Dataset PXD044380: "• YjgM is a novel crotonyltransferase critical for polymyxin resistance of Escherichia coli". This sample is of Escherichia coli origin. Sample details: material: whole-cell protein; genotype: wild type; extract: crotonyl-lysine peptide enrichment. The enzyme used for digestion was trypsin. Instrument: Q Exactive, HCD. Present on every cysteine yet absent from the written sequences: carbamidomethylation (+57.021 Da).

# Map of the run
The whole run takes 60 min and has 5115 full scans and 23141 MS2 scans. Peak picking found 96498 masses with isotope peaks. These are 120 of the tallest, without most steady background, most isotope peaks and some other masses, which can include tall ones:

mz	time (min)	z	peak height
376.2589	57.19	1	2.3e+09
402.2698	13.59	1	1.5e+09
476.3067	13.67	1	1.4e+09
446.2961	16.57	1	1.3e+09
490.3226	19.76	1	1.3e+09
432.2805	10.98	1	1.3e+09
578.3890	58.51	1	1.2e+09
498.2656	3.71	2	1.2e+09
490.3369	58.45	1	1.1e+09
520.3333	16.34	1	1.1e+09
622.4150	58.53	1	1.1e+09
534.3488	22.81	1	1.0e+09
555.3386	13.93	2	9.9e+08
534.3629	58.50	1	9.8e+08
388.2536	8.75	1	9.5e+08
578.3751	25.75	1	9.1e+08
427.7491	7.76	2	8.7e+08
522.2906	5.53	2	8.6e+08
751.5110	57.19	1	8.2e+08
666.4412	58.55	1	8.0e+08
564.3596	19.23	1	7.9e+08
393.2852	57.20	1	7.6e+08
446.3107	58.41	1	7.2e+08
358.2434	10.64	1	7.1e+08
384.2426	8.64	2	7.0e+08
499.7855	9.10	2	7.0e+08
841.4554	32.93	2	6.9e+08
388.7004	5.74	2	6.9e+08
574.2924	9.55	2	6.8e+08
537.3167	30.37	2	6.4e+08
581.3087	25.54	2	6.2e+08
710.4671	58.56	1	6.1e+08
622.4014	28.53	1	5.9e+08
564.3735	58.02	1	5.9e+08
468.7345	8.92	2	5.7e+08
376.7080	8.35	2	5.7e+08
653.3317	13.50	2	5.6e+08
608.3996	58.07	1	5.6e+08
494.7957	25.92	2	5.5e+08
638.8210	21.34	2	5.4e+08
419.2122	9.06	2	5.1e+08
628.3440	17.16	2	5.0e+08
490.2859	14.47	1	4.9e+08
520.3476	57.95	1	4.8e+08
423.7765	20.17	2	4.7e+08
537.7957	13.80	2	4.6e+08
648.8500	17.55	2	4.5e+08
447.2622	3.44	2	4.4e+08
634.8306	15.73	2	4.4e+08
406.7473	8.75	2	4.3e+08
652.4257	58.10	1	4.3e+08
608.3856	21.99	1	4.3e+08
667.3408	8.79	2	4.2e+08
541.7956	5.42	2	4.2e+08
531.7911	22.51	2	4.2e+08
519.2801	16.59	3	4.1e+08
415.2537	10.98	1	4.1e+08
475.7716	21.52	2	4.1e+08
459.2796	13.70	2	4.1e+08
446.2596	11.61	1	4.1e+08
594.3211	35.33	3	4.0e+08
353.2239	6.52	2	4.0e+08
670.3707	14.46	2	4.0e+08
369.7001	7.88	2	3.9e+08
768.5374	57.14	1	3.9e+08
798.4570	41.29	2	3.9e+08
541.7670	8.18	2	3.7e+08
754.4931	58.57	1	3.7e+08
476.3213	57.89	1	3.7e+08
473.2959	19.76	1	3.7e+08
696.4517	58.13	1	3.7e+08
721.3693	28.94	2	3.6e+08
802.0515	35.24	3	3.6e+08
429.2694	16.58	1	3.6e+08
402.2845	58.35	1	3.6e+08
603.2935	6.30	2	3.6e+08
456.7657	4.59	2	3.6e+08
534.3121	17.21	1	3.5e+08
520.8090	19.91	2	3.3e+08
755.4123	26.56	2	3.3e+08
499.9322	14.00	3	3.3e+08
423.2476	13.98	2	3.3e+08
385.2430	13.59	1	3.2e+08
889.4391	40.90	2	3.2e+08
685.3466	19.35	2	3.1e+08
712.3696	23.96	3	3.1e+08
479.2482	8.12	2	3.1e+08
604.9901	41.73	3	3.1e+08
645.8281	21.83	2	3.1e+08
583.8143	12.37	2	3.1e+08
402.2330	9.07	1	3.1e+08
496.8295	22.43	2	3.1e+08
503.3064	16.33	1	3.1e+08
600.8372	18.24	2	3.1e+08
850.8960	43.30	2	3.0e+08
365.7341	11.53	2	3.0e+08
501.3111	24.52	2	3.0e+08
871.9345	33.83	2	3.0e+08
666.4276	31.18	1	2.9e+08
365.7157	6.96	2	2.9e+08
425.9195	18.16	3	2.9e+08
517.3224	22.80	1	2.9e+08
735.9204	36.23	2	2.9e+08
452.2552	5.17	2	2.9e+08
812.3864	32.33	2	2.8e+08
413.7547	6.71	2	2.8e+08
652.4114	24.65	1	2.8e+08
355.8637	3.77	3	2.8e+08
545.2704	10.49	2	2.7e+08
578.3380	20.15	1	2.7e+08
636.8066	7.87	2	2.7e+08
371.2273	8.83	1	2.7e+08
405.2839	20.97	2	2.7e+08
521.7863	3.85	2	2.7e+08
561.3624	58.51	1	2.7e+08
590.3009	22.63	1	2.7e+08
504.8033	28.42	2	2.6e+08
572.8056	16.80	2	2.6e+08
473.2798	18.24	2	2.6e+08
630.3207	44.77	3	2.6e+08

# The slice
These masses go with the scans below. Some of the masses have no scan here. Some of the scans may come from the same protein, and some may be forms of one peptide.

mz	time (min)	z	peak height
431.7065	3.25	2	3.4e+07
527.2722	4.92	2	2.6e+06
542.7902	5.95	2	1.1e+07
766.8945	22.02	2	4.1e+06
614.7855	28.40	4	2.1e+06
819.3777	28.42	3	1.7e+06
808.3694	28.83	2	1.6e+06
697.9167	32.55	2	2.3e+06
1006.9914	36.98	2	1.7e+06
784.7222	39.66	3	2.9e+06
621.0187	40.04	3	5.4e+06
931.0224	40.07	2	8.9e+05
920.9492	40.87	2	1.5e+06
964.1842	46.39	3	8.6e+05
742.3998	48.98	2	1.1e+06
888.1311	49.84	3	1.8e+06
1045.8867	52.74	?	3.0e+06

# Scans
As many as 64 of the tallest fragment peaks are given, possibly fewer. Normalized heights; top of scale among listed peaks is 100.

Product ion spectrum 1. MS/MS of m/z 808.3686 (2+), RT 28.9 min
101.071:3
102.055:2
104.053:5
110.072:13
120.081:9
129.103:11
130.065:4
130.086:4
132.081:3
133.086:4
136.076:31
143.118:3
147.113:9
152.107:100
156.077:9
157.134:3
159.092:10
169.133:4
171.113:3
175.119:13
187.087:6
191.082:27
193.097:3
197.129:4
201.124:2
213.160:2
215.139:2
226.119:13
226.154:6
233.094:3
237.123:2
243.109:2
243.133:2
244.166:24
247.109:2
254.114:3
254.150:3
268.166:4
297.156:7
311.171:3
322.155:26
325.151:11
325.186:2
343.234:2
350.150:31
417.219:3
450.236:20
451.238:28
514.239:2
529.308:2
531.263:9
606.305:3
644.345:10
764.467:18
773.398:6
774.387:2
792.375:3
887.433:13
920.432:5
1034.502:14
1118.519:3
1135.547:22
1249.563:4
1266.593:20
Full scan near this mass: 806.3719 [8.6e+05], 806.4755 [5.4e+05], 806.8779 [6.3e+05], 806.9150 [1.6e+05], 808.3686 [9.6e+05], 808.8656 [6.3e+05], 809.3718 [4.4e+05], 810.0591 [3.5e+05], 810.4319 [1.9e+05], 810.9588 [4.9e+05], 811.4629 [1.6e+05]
Fragment annotation: {"175.119": "y(1)+ +R", "417.219": "y(3)+ +NQ", "531.263": "y(4)+ +N", "644.345": "y(5)+ +I", "773.398": "y(6)+ +E", "887.433": "y(7)+ +N", "1034.502": "y(8)+ +F", "1135.547": "y(9)+ +T", "1266.593": "y(10)+ +M", "350.150": "b(2)+ +YW", "514.239": "y(4)-NH3+", "1118.519": "y(9)-NH3+", "1249.563": "y(10)-NH3+", "322.155": "a(2)+", "101.071": "Imm-Q", "102.055": "Imm-E", "104.053": "Imm-M", "120.081": "Imm-F", "136.076": "Imm-Y", "159.092": "Imm-W"}
Sequence: YWMTFNEINNQR
Confidence: 99%
Alternatives: none in contention
From: 6-phospho-beta-glucosidase BglA (bglA, Q46829)

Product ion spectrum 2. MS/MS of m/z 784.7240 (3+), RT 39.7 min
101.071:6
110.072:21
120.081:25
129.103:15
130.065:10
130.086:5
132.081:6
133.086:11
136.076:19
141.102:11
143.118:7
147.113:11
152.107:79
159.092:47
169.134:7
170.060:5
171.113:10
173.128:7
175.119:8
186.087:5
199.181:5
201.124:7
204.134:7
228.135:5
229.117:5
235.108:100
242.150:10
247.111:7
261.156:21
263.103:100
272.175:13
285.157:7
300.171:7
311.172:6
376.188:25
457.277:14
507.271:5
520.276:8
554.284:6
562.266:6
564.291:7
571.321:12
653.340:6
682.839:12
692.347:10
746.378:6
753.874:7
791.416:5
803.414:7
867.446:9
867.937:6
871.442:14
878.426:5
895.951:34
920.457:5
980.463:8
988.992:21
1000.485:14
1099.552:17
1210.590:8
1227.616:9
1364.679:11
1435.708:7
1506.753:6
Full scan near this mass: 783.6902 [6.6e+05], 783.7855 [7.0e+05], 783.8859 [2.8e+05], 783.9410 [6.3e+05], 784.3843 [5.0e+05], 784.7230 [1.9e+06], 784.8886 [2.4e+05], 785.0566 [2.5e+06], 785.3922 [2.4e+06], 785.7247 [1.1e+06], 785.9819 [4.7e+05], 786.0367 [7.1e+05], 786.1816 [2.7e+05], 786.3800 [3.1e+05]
Fragment annotation: {"147.113": "y(1)+ +K", "204.134": "y(2)+ +G", "261.156": "y(3)+ +G", "457.277": "y(4)+ +K(+68.03)", "571.321": "y(5)+ +N", "871.442": "y(8)+ +GGW", "1000.485": "y(9)+ +E", "1099.552": "y(10)+ +V", "1227.616": "y(11)+ +Q", "1364.679": "y(12)+ +H", "682.839": "y(12)++", "1435.708": "y(13)+ +A", "1506.753": "y(14)+ +A", "753.874": "y(14)++", "803.414": "y(15)++ +V", "867.446": "y(17)++ +GA", "895.951": "y(18)++ +G", "988.992": "y(19)++ +W", "746.378": "y(21)+++ +FL", "263.103": "b(2)+ +DF", "376.188": "b(3)+ +L", "562.266": "b(4)+ +W", "129.103": "y(1)-H2O+", "130.086": "y(1)-NH3+", "1210.590": "y(11)-NH3+", "235.108": "a(2)+", "143.118": "int AV-CO", "171.113": "int AV", "186.087": "int GGA", "201.124": "int VE-CO", "228.135": "int QV", "229.117": "int VE", "242.150": "int AVA", "272.175": "int LW-CO", "285.157": "int GGAV", "300.171": "int LW", "311.172": "int NK(+68.03)", "101.071": "Imm-Q", "110.072": "Imm-H", "120.081": "Imm-F", "159.092": "Imm-W"}
Sequence: DFLWGGAVAAHQVEGGWNK(+68.03)GGK
Confidence: 99%
Alternatives: none in contention
From: 6-phospho-beta-glucosidase BglA (bglA, Q46829)

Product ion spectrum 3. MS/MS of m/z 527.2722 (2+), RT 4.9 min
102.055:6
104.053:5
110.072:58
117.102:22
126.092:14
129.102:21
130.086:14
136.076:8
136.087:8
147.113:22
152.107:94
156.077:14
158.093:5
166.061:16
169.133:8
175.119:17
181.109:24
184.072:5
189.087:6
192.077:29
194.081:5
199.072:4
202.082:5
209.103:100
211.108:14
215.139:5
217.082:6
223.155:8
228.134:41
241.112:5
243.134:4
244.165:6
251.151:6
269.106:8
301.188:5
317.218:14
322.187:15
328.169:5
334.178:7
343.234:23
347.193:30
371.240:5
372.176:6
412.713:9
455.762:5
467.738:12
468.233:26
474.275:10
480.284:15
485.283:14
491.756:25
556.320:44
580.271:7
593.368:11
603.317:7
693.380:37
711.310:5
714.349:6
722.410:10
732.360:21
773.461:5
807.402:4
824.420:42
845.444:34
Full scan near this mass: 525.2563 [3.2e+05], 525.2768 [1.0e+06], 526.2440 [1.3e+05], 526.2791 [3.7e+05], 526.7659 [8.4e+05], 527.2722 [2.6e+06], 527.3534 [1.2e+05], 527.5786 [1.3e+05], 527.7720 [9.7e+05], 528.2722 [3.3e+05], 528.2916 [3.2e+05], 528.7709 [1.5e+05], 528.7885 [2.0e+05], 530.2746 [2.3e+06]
Fragment annotation: {"147.113": "y(1)+ +K", "343.234": "y(2)+ +K(+68.03)", "474.275": "y(3)+ +M", "603.317": "y(4)+ +E", "732.360": "y(5)+ +E", "845.444": "y(6)+ +I", "491.756": "y(7)++ +H", "209.103": "b(2)+ +AH", "322.187": "b(3)+ +I", "580.271": "b(5)+ +EE", "711.310": "b(6)+ +M", "129.102": "y(1)-H2O+", "130.086": "y(1)-NH3+", "714.349": "y(5)-H2O+", "181.109": "a(2)+", "372.176": "int IEE", "102.055": "Imm-E", "104.053": "Imm-M", "110.072": "Imm-H"}
Sequence: AHIEEMK(+68.03)K
Confidence: 99%
Alternatives: none in contention
From: 6-phospho-beta-glucosidase BglA (bglA, Q46829)

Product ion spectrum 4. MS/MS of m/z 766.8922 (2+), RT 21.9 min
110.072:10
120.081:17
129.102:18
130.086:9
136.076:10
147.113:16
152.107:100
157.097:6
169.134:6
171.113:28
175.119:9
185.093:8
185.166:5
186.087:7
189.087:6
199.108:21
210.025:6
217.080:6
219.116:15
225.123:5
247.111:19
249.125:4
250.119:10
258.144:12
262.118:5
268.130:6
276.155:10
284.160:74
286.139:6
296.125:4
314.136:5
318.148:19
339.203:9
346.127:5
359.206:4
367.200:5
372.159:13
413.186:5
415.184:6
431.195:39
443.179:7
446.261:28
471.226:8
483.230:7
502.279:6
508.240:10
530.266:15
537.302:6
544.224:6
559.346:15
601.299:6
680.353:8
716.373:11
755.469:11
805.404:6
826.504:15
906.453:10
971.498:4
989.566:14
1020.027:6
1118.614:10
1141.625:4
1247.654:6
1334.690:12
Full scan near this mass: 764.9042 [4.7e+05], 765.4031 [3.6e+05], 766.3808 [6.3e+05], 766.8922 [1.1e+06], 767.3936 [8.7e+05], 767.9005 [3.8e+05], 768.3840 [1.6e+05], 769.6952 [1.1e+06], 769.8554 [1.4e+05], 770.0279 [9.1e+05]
Fragment annotation: {"147.113": "y(1)+ +K", "276.155": "y(2)+ +E", "446.261": "y(4)+ +GI", "559.346": "y(5)+ +I", "755.469": "y(6)+ +K(+68.03)", "826.504": "y(7)+ +A", "989.566": "y(8)+ +Y", "1118.614": "y(9)+ +E", "1247.654": "y(10)+ +E", "1334.690": "y(11)+ +S", "716.373": "y(12)++ +P", "199.108": "b(2)+ +TP", "286.139": "b(3)+ +S", "415.184": "b(4)+ +E", "544.224": "b(5)+ +E", "129.102": "y(1)-H2O+", "130.086": "y(1)-NH3+", "268.130": "b(3)-H2O+", "171.113": "a(2)+", "258.144": "a(3)+", "296.125": "int PSE-H2O", "314.136": "int PSE", "346.127": "int SEE", "443.179": "int PSEE", "136.076": "Imm-Y"}
Sequence: TPSEEYAK(+68.03)IGIEK
Confidence: 90%
Alternatives: none in contention
From: Glutamate--cysteine ligase (gshA, P0A6W9)

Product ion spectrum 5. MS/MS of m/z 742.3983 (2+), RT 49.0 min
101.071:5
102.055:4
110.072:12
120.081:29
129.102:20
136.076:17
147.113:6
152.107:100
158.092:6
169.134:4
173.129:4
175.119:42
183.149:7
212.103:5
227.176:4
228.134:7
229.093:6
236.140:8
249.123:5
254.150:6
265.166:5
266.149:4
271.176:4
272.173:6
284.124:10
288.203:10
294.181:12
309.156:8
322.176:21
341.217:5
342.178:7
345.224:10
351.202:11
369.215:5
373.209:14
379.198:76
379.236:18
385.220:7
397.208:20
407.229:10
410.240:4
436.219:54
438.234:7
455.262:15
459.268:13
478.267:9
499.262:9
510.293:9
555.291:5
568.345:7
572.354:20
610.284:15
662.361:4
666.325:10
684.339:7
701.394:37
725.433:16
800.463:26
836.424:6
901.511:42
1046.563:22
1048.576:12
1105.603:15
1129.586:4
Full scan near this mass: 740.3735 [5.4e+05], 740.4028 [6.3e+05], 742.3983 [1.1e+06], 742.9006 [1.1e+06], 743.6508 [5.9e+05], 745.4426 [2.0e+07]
Fragment annotation: no ion series assigned
Sequence: no peptide assigned

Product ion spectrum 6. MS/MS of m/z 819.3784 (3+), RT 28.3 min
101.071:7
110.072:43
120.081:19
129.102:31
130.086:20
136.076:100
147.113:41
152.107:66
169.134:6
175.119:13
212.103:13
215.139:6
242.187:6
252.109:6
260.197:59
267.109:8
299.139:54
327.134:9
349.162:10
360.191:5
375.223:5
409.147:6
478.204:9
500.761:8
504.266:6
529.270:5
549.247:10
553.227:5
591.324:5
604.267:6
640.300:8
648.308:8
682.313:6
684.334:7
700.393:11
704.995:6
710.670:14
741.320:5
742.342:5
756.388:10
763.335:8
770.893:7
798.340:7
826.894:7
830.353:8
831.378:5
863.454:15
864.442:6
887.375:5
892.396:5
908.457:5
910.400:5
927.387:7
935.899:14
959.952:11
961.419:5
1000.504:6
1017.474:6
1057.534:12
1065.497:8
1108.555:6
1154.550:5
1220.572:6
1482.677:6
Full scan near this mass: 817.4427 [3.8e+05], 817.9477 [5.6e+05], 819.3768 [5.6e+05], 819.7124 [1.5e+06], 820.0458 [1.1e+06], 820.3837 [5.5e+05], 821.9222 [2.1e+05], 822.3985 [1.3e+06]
Fragment annotation: {"147.113": "y(1)+ +K", "260.197": "y(2)+ +I", "375.223": "y(3)+ +D", "504.266": "y(4)+ +E", "700.393": "y(5)+ +K(+68.03)", "863.454": "y(6)+ +Y", "1000.504": "y(7)+ +H", "500.761": "y(7)++", "1057.534": "y(8)+ +G", "529.270": "y(8)++", "684.334": "y(10)++ +FY", "1482.677": "y(11)+ +D", "826.894": "y(13)++ +AV", "959.952": "y(15)++ +HE", "1065.497": "y(17)++ +PN", "710.670": "y(17)+++", "327.134": "b(2)+ +YY", "129.102": "y(1)-H2O+", "130.086": "y(1)-NH3+", "242.187": "y(2)-H2O+", "299.139": "a(2)+", "212.103": "int PN", "252.109": "int NH", "267.109": "int HE", "349.162": "int PNH", "360.191": "int YK(+68.03)", "478.204": "int PNHE", "648.308": "int PNHEAV", "110.072": "Imm-H", "120.081": "Imm-F", "136.076": "Imm-Y"}
Sequence: YYPNHEAVDFYGHYK(+68.03)EDIK
Confidence: 99%
Alternatives: none in contention
From: 6-phospho-beta-glucosidase BglA (bglA, Q46829)

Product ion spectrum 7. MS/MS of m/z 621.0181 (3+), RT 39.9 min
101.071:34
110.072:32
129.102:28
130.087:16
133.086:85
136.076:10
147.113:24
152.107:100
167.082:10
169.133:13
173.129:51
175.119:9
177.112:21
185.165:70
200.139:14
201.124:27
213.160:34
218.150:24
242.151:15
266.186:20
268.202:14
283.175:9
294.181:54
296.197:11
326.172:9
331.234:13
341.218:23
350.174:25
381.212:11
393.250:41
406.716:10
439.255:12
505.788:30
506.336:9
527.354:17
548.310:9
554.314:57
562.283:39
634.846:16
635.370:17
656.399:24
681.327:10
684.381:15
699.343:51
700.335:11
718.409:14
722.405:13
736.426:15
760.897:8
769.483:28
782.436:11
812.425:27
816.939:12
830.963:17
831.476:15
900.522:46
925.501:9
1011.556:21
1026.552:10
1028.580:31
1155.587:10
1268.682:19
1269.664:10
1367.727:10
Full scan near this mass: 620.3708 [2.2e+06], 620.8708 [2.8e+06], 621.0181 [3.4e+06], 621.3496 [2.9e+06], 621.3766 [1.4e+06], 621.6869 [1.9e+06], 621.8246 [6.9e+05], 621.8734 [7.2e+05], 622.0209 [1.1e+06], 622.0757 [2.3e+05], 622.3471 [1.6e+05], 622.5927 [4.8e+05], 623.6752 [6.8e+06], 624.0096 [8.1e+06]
Fragment annotation: {"147.113": "y(1)+ +K", "218.150": "y(2)+ +A", "562.283": "y(5)+ +SEQ", "699.343": "y(6)+ +H", "350.174": "y(6)++", "812.425": "y(7)+ +L", "406.716": "y(7)++", "925.501": "y(8)+ +I", "1026.552": "y(9)+ +T", "1155.587": "y(10)+ +E", "1268.682": "y(11)+ +L", "634.846": "y(11)++", "684.381": "y(12)++ +V", "782.436": "y(13)++ +K(+68.03)", "830.963": "y(14)++ +P", "554.314": "y(14)+++", "201.124": "b(2)+ +IS", "129.102": "y(1)-H2O+", "130.087": "y(1)-NH3+", "200.139": "y(2)-H2O+", "681.327": "y(6)-H2O+", "173.129": "a(2)+", "381.212": "int SPK(+68.03)", "393.250": "int PK(+68.03)V", "506.336": "int PK(+68.03)VL", "736.426": "int PK(+68.03)VLET", "101.071": "Imm-Q", "110.072": "Imm-H"}
Sequence: ISPK(+68.03)VLETILHSEQAK
Confidence: 99%
Alternatives: none in contention
From: Selenide, water dikinase (selD, P66794)

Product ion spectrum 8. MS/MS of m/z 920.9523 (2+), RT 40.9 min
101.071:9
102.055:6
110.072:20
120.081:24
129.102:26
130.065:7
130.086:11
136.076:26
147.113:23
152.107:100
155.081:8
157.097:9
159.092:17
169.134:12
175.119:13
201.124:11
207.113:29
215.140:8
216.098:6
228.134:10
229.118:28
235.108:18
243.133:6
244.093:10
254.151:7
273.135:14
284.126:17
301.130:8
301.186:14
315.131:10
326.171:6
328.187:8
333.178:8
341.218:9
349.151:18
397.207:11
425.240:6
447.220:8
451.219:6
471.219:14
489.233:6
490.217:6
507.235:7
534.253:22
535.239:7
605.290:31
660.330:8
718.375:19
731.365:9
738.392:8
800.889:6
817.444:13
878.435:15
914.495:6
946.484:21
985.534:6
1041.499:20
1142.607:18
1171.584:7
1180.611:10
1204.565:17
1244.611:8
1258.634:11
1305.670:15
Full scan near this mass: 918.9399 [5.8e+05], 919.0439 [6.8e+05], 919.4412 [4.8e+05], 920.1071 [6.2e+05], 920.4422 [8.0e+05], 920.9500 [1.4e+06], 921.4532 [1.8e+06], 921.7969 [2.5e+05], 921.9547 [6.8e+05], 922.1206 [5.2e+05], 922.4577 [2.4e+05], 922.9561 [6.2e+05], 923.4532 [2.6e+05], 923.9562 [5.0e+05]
Fragment annotation: {"147.113": "y(1)+ +K", "333.178": "y(3)+ +GE", "447.220": "y(4)+ +N", "534.253": "y(5)+ +S", "605.290": "y(6)+ +A", "718.375": "y(7)+ +I", "817.444": "y(8)+ +V", "946.484": "y(9)+ +E", "1142.607": "y(10)+ +K(+68.03)", "1305.670": "y(11)+ +Y", "235.108": "b(2)+ +SF", "349.151": "b(3)+ +N", "129.102": "y(1)-H2O+", "130.086": "y(1)-NH3+", "207.113": "a(2)+", "425.240": "int K(+68.03)EV", "489.233": "int YK(+68.03)E", "102.055": "Imm-E", "120.081": "Imm-F", "136.076": "Imm-Y", "159.092": "Imm-W"}
Sequence: SFNWYK(+68.03)EVIASNGEK via the M+1 peak
Confidence: 90%
Alternatives: none in contention
From: 6-phospho-beta-glucosidase BglA (bglA, Q46829)

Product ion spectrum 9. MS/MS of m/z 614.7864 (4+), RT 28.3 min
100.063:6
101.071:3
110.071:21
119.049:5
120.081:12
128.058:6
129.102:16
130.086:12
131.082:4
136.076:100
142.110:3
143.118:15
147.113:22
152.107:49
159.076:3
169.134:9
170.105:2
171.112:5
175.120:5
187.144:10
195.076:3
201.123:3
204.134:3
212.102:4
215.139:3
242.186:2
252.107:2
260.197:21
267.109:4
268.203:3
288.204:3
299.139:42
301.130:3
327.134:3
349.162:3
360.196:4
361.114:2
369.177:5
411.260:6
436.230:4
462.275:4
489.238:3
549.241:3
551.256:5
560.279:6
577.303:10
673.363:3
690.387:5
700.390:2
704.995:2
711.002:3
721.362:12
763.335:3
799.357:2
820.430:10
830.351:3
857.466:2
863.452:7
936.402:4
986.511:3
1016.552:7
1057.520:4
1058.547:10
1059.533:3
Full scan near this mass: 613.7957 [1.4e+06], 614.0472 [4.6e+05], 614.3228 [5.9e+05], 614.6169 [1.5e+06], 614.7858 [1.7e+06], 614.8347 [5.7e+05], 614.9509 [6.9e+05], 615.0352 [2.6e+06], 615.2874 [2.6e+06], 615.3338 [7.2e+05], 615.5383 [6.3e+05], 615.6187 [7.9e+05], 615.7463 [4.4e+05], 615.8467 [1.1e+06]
The same neutral mass as scan 6, at another charge and at about the same time. Shared peaks include that scan's b(2)+, y(1)+, y(2)+, y(5)+ and y(6)+.
Fragment annotation: {"147.113": "y(1)+ +K", "260.197": "y(2)+ +I", "700.390": "y(5)+ +K(+68.03)ED", "863.452": "y(6)+ +Y", "327.134": "b(2)+ +YY", "129.102": "y(1)-H2O+", "130.086": "y(1)-NH3+", "242.186": "y(2)-H2O+", "299.139": "a(2)+", "143.118": "int AV-CO", "171.112": "int AV", "212.102": "int PN", "252.107": "int NH", "267.109": "int HE", "301.130": "int HY", "349.162": "int PNH", "489.238": "int YK(+68.03)E", "549.241": "int PNHEA", "110.071": "Imm-H", "120.081": "Imm-F", "136.076": "Imm-Y"}
Sequence: YYPNHEAVDFYGHYK(+68.03)EDIK
Confidence: 90%
Alternatives: none in contention
From: 6-phospho-beta-glucosidase BglA (bglA, Q46829)

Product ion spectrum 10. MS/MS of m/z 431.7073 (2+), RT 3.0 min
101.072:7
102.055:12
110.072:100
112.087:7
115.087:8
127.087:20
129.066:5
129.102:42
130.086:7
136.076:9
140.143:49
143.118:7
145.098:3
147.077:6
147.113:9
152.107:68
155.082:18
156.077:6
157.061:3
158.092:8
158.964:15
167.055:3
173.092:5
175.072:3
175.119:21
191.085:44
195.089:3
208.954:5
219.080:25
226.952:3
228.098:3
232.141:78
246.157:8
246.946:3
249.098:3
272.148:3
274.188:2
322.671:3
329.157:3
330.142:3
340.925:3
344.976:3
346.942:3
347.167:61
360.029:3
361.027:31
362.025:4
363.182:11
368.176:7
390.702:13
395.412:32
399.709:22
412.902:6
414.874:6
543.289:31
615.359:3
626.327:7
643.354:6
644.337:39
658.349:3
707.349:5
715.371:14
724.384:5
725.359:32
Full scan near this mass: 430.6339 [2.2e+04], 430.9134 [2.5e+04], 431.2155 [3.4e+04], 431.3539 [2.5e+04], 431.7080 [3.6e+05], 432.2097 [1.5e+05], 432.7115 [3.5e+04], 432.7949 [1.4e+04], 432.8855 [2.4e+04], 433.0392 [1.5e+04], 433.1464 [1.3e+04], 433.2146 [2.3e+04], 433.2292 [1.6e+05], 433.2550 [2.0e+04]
Fragment annotation: {"175.119": "y(1)+ +R", "644.337": "y(6)+", "322.671": "y(6)++", "715.371": "y(7)+ +A", "219.080": "b(2)+ +M(+15.99)A", "158.092": "y(1)-NH3+", "626.327": "y(6)-H2O+", "155.082": "b(2)-CH4SO+", "191.085": "a(2)+", "399.709": "p-CH4SO++", "102.055": "Imm-E", "112.087": "Imm-R-NH3"}
Sequence: M(+15.99)APVSGER
Confidence: 30%
Alternatives: none in contention
From: Uncharacterized protein (Z1490, A0A4P8B9X8), if the peptide is right

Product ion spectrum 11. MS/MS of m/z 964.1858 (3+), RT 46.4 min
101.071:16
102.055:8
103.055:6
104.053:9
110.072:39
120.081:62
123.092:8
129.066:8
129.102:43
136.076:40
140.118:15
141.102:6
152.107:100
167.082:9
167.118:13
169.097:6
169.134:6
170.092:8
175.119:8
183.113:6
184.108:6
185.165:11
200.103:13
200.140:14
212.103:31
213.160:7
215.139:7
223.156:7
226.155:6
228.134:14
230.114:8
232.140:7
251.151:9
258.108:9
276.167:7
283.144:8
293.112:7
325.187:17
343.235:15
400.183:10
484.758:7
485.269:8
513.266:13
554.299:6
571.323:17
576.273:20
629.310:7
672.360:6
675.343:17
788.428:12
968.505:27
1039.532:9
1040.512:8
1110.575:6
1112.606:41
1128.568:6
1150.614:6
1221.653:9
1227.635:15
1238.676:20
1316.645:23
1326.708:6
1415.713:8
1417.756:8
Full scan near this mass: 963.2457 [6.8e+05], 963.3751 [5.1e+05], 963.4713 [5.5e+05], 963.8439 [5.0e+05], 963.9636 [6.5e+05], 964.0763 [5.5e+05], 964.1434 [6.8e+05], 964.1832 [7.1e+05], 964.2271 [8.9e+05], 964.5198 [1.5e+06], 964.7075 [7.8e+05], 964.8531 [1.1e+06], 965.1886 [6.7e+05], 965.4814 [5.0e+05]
Fragment annotation: {"175.119": "y(1)+ +R", "276.167": "y(2)+ +T", "576.273": "y(5)+ +GNE", "675.343": "y(6)+ +V", "788.428": "y(7)+ +L", "1112.606": "y(10)+ +PNL", "1227.635": "y(11)+ +D", "1326.708": "y(12)+ +V", "213.160": "b(2)+ +VL", "1150.614": "b(10)+", "1221.653": "b(11)+ +A", "185.165": "a(2)+", "325.187": "int PNL", "400.183": "int VGNE", "101.071": "Imm-Q", "102.055": "Imm-E", "110.072": "Imm-H", "120.081": "Imm-F"}
Sequence: VLETILHSEQAK(+68.03)FVDPNLLVGNETR
Confidence: 99%
Alternatives: none in contention
From: Selenide, water dikinase (selD, P66794)

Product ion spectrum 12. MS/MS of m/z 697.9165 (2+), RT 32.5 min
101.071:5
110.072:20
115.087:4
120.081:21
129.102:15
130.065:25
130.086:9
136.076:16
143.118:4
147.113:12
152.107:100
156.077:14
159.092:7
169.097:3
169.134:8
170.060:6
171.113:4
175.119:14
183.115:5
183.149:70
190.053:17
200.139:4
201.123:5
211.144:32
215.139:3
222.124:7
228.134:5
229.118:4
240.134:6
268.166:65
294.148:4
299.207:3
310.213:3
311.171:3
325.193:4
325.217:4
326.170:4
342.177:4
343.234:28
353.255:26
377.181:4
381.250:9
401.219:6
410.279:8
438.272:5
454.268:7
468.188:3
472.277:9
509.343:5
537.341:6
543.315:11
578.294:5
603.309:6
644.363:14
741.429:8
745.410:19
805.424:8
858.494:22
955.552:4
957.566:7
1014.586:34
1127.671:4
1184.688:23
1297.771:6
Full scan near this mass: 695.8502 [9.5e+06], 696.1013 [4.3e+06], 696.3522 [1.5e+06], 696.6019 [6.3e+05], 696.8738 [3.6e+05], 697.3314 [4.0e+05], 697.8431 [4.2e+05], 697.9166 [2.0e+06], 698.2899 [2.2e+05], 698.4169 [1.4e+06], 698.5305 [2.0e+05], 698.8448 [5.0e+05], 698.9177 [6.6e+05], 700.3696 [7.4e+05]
Fragment annotation: {"147.113": "y(1)+ +K", "343.234": "y(2)+ +K(+68.03)", "472.277": "y(3)+ +E", "543.315": "y(4)+ +A", "644.363": "y(5)+ +T", "745.410": "y(6)+ +T", "858.494": "y(7)+ +L", "957.566": "y(8)+ +V", "1014.586": "y(9)+ +G", "1127.671": "y(10)+ +I", "1184.688": "y(11)+ +G", "1297.771": "y(12)+ +L", "211.144": "b(2)+ +PL", "268.166": "b(3)+ +G", "381.250": "b(4)+ +I", "438.272": "b(5)+ +G", "537.341": "b(6)+ +V", "129.102": "y(1)-H2O+", "130.086": "y(1)-NH3+", "454.268": "y(3)-H2O+", "183.149": "a(2)+", "353.255": "a(4)+", "410.279": "a(5)+", "509.343": "a(6)+", "143.118": "int LG-CO", "171.113": "int LG", "215.139": "int LT", "228.134": "int GIG", "326.170": "int EK(+68.03)"}
Sequence: PLGIGVLTTAEK(+68.03)K
Confidence: 90%
Alternatives: none in contention
From: Selenide, water dikinase (selD, P66794)

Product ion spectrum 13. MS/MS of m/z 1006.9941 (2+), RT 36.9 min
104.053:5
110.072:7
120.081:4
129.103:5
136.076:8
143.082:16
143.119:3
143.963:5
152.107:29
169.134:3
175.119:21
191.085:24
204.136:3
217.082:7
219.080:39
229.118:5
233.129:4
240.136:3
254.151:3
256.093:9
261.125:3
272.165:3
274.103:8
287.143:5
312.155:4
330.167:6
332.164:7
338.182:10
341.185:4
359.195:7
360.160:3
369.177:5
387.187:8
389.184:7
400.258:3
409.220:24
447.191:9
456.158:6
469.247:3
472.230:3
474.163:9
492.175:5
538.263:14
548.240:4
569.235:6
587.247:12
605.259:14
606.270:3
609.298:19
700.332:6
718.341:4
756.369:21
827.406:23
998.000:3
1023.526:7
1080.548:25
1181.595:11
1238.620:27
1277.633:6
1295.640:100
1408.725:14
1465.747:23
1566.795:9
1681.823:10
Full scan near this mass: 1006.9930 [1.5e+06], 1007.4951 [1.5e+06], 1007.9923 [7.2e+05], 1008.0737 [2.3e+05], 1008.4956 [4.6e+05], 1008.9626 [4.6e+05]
Fragment annotation: {"175.119": "y(1)+ +R", "338.182": "y(2)+ +Y", "409.220": "y(3)+ +A", "538.263": "y(4)+ +E", "609.298": "y(5)+ +A", "756.369": "y(6)+ +F", "827.406": "y(7)+ +A", "1023.526": "y(8)+ +K(+68.03)", "1080.548": "y(9)+ +G", "1181.595": "y(10)+ +T", "1238.620": "y(11)+ +G", "1295.640": "y(12)+ +G", "1408.725": "y(13)+ +I", "1465.747": "y(14)+ +G", "1566.795": "y(15)+ +T", "1681.823": "y(16)+ +D", "219.080": "b(2)+ +SM", "332.164": "b(3)+ +I", "447.191": "b(4)+ +D", "548.240": "b(5)+ +T", "605.259": "b(6)+ +G", "718.341": "b(7)+ +I", "1277.633": "y(12)-H2O+", "587.247": "b(6)-H2O+", "700.332": "b(7)-H2O+", "191.085": "a(2)+", "217.082": "int DT", "229.118": "int ID", "254.151": "int GK(+68.03)", "256.093": "int DTG-H2O", "274.103": "int DTG", "312.155": "int IDT-H2O", "330.167": "int IDT", "360.160": "int MID", "387.187": "int IDTG", "104.053": "Imm-M", "120.081": "Imm-F", "136.076": "Imm-Y"}
Sequence: SMIDTGIGGTGK(+68.03)AFAEAYR
Confidence: 99%
Alternatives: none in contention
From: Glutamate--cysteine ligase (gshA, P0A6W9)

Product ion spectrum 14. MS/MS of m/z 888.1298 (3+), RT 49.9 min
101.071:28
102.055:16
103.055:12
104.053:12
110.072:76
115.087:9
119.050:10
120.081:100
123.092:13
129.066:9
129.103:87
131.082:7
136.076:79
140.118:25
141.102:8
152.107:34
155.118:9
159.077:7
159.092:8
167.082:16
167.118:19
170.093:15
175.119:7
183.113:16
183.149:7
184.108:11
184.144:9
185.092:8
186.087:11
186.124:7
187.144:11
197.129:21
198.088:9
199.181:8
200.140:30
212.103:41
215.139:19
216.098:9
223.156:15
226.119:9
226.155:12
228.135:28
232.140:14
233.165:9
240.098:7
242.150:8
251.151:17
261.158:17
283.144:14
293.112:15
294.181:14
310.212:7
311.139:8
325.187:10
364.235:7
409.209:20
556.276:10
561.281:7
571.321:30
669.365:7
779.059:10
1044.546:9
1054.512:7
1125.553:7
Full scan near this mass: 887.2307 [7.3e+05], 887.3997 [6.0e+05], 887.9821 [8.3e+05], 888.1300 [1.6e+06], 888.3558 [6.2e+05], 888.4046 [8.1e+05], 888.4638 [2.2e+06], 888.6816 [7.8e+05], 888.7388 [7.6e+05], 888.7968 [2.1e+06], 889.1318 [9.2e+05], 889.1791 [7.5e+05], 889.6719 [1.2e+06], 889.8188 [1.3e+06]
Fragment annotation: {"261.158": "y(2)+ +NK", "131.082": "y(2)++", "561.281": "y(5)+ +GGW", "1054.512": "y(9)+", "1125.553": "y(10)+ +A", "779.059": "y(21)+++", "215.139": "b(2)+ +LT", "129.103": "y(1)-H2O+", "197.129": "b(2)-H2O+", "310.212": "b(3)-H2O+", "187.144": "a(2)+", "186.087": "int GGA", "228.135": "int GAV", "242.150": "int AVA", "409.209": "int PK(+68.03)D", "556.276": "int PK(+68.03)DF", "669.365": "int PK(+68.03)DFL", "101.071": "Imm-Q", "102.055": "Imm-E", "110.072": "Imm-H", "120.081": "Imm-F", "159.092": "Imm-W"}
Sequence: LTLPK(+68.03)DFLWGGAVAAHQVEGGWNK
Confidence: 60%
Alternatives: none in contention
From: 6-phospho-beta-glucosidase BglA (bglA, Q46829), if the peptide is right

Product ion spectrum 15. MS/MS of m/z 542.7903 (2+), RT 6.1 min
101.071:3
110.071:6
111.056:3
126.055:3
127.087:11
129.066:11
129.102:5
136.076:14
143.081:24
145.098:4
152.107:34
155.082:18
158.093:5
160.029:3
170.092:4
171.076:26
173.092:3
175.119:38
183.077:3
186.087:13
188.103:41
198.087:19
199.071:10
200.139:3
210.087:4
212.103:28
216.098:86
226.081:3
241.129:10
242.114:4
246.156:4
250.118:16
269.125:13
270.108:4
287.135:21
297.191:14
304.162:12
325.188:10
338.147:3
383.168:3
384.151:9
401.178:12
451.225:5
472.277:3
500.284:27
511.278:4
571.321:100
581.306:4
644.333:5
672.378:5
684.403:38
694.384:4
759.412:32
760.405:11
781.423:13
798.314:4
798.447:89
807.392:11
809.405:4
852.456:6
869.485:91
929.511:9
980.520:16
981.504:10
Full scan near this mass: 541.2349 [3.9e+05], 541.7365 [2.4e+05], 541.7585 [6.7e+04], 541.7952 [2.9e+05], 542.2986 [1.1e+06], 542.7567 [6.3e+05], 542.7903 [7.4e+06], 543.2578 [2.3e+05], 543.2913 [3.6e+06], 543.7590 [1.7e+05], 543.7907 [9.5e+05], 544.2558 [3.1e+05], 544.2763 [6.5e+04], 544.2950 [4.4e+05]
Fragment annotation: {"175.119": "y(1)+ +R", "304.162": "y(2)+ +E", "500.284": "y(3)+ +K(+68.03)", "571.321": "y(4)+ +A", "684.403": "y(5)+ +I", "798.447": "y(6)+ +N", "869.485": "y(7)+ +A", "216.098": "b(2)+ +NT", "287.135": "b(3)+ +A", "401.178": "b(4)+ +N", "781.423": "b(7)+ +IAK(+68.03)", "158.093": "y(1)-NH3+", "852.456": "y(7)-NH3+", "198.087": "b(2)-H2O+", "199.071": "b(2)-NH3+", "269.125": "b(3)-H2O+", "270.108": "b(3)-NH3+", "383.168": "b(4)-H2O+", "384.151": "b(4)-NH3+", "188.103": "a(2)+", "145.098": "int TA-CO", "155.082": "int TA-H2O", "173.092": "int TA", "186.087": "int AN"}
Sequence: NTANIAK(+68.03)ER
Confidence: 99%
Alternatives: none in contention
From: Cell division topological specificity factor (minE, P0A736)

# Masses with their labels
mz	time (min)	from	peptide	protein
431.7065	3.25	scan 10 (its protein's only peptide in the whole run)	M(+15.99)APVSGER (only a guess)	Uncharacterized protein (A0A4P8B9X8), if the peptide is right (rests on one peptide)
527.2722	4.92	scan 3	AHIEEMK(+68.03)K	bglA
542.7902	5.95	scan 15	NTANIAK(+68.03)ER	minE
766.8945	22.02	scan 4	TPSEEYAK(+68.03)IGIEK	gshA
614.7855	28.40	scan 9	YYPNHEAVDFYGHYK(+68.03)EDIK	bglA
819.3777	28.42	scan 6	YYPNHEAVDFYGHYK(+68.03)EDIK	bglA
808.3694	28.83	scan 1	YWMTFNEINNQR	bglA
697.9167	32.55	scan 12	PLGIGVLTTAEK(+68.03)K	selD
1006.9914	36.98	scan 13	SMIDTGIGGTGK(+68.03)AFAEAYR	gshA
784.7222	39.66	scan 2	DFLWGGAVAAHQVEGGWNK(+68.03)GGK	bglA
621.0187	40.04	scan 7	ISPK(+68.03)VLETILHSEQAK	selD
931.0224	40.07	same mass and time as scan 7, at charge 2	ISPK(+68.03)VLETILHSEQAK	selD
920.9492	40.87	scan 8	SFNWYK(+68.03)EVIASNGEK via the M+1 peak	bglA
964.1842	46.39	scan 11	VLETILHSEQAK(+68.03)FVDPNLLVGNETR	selD
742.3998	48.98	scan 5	no label	-
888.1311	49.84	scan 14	LTLPK(+68.03)DFLWGGAVAAHQVEGGWNK (uncertain)	bglA, if the peptide is right
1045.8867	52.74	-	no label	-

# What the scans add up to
- Scans 1, 2, 3, 6, 8 and 9: 5 peptides of 6-phospho-beta-glucosidase BglA (bglA, Q46829). These scans cover residues 11-32, 60-78, 174-185, 403-410 and 464-478 of its 479 residues. Scan 14 may belong here too.
- Scans 4 and 13: 2 peptides of Glutamate--cysteine ligase (gshA, P0A6W9). These scans cover residues 269-281 and 454-472 of its 518 residues.
- Scans 7, 11 and 12: 3 peptides of Selenide, water dikinase (selD, P66794). These scans cover residues 21-49 and 179-191 of its 347 residues.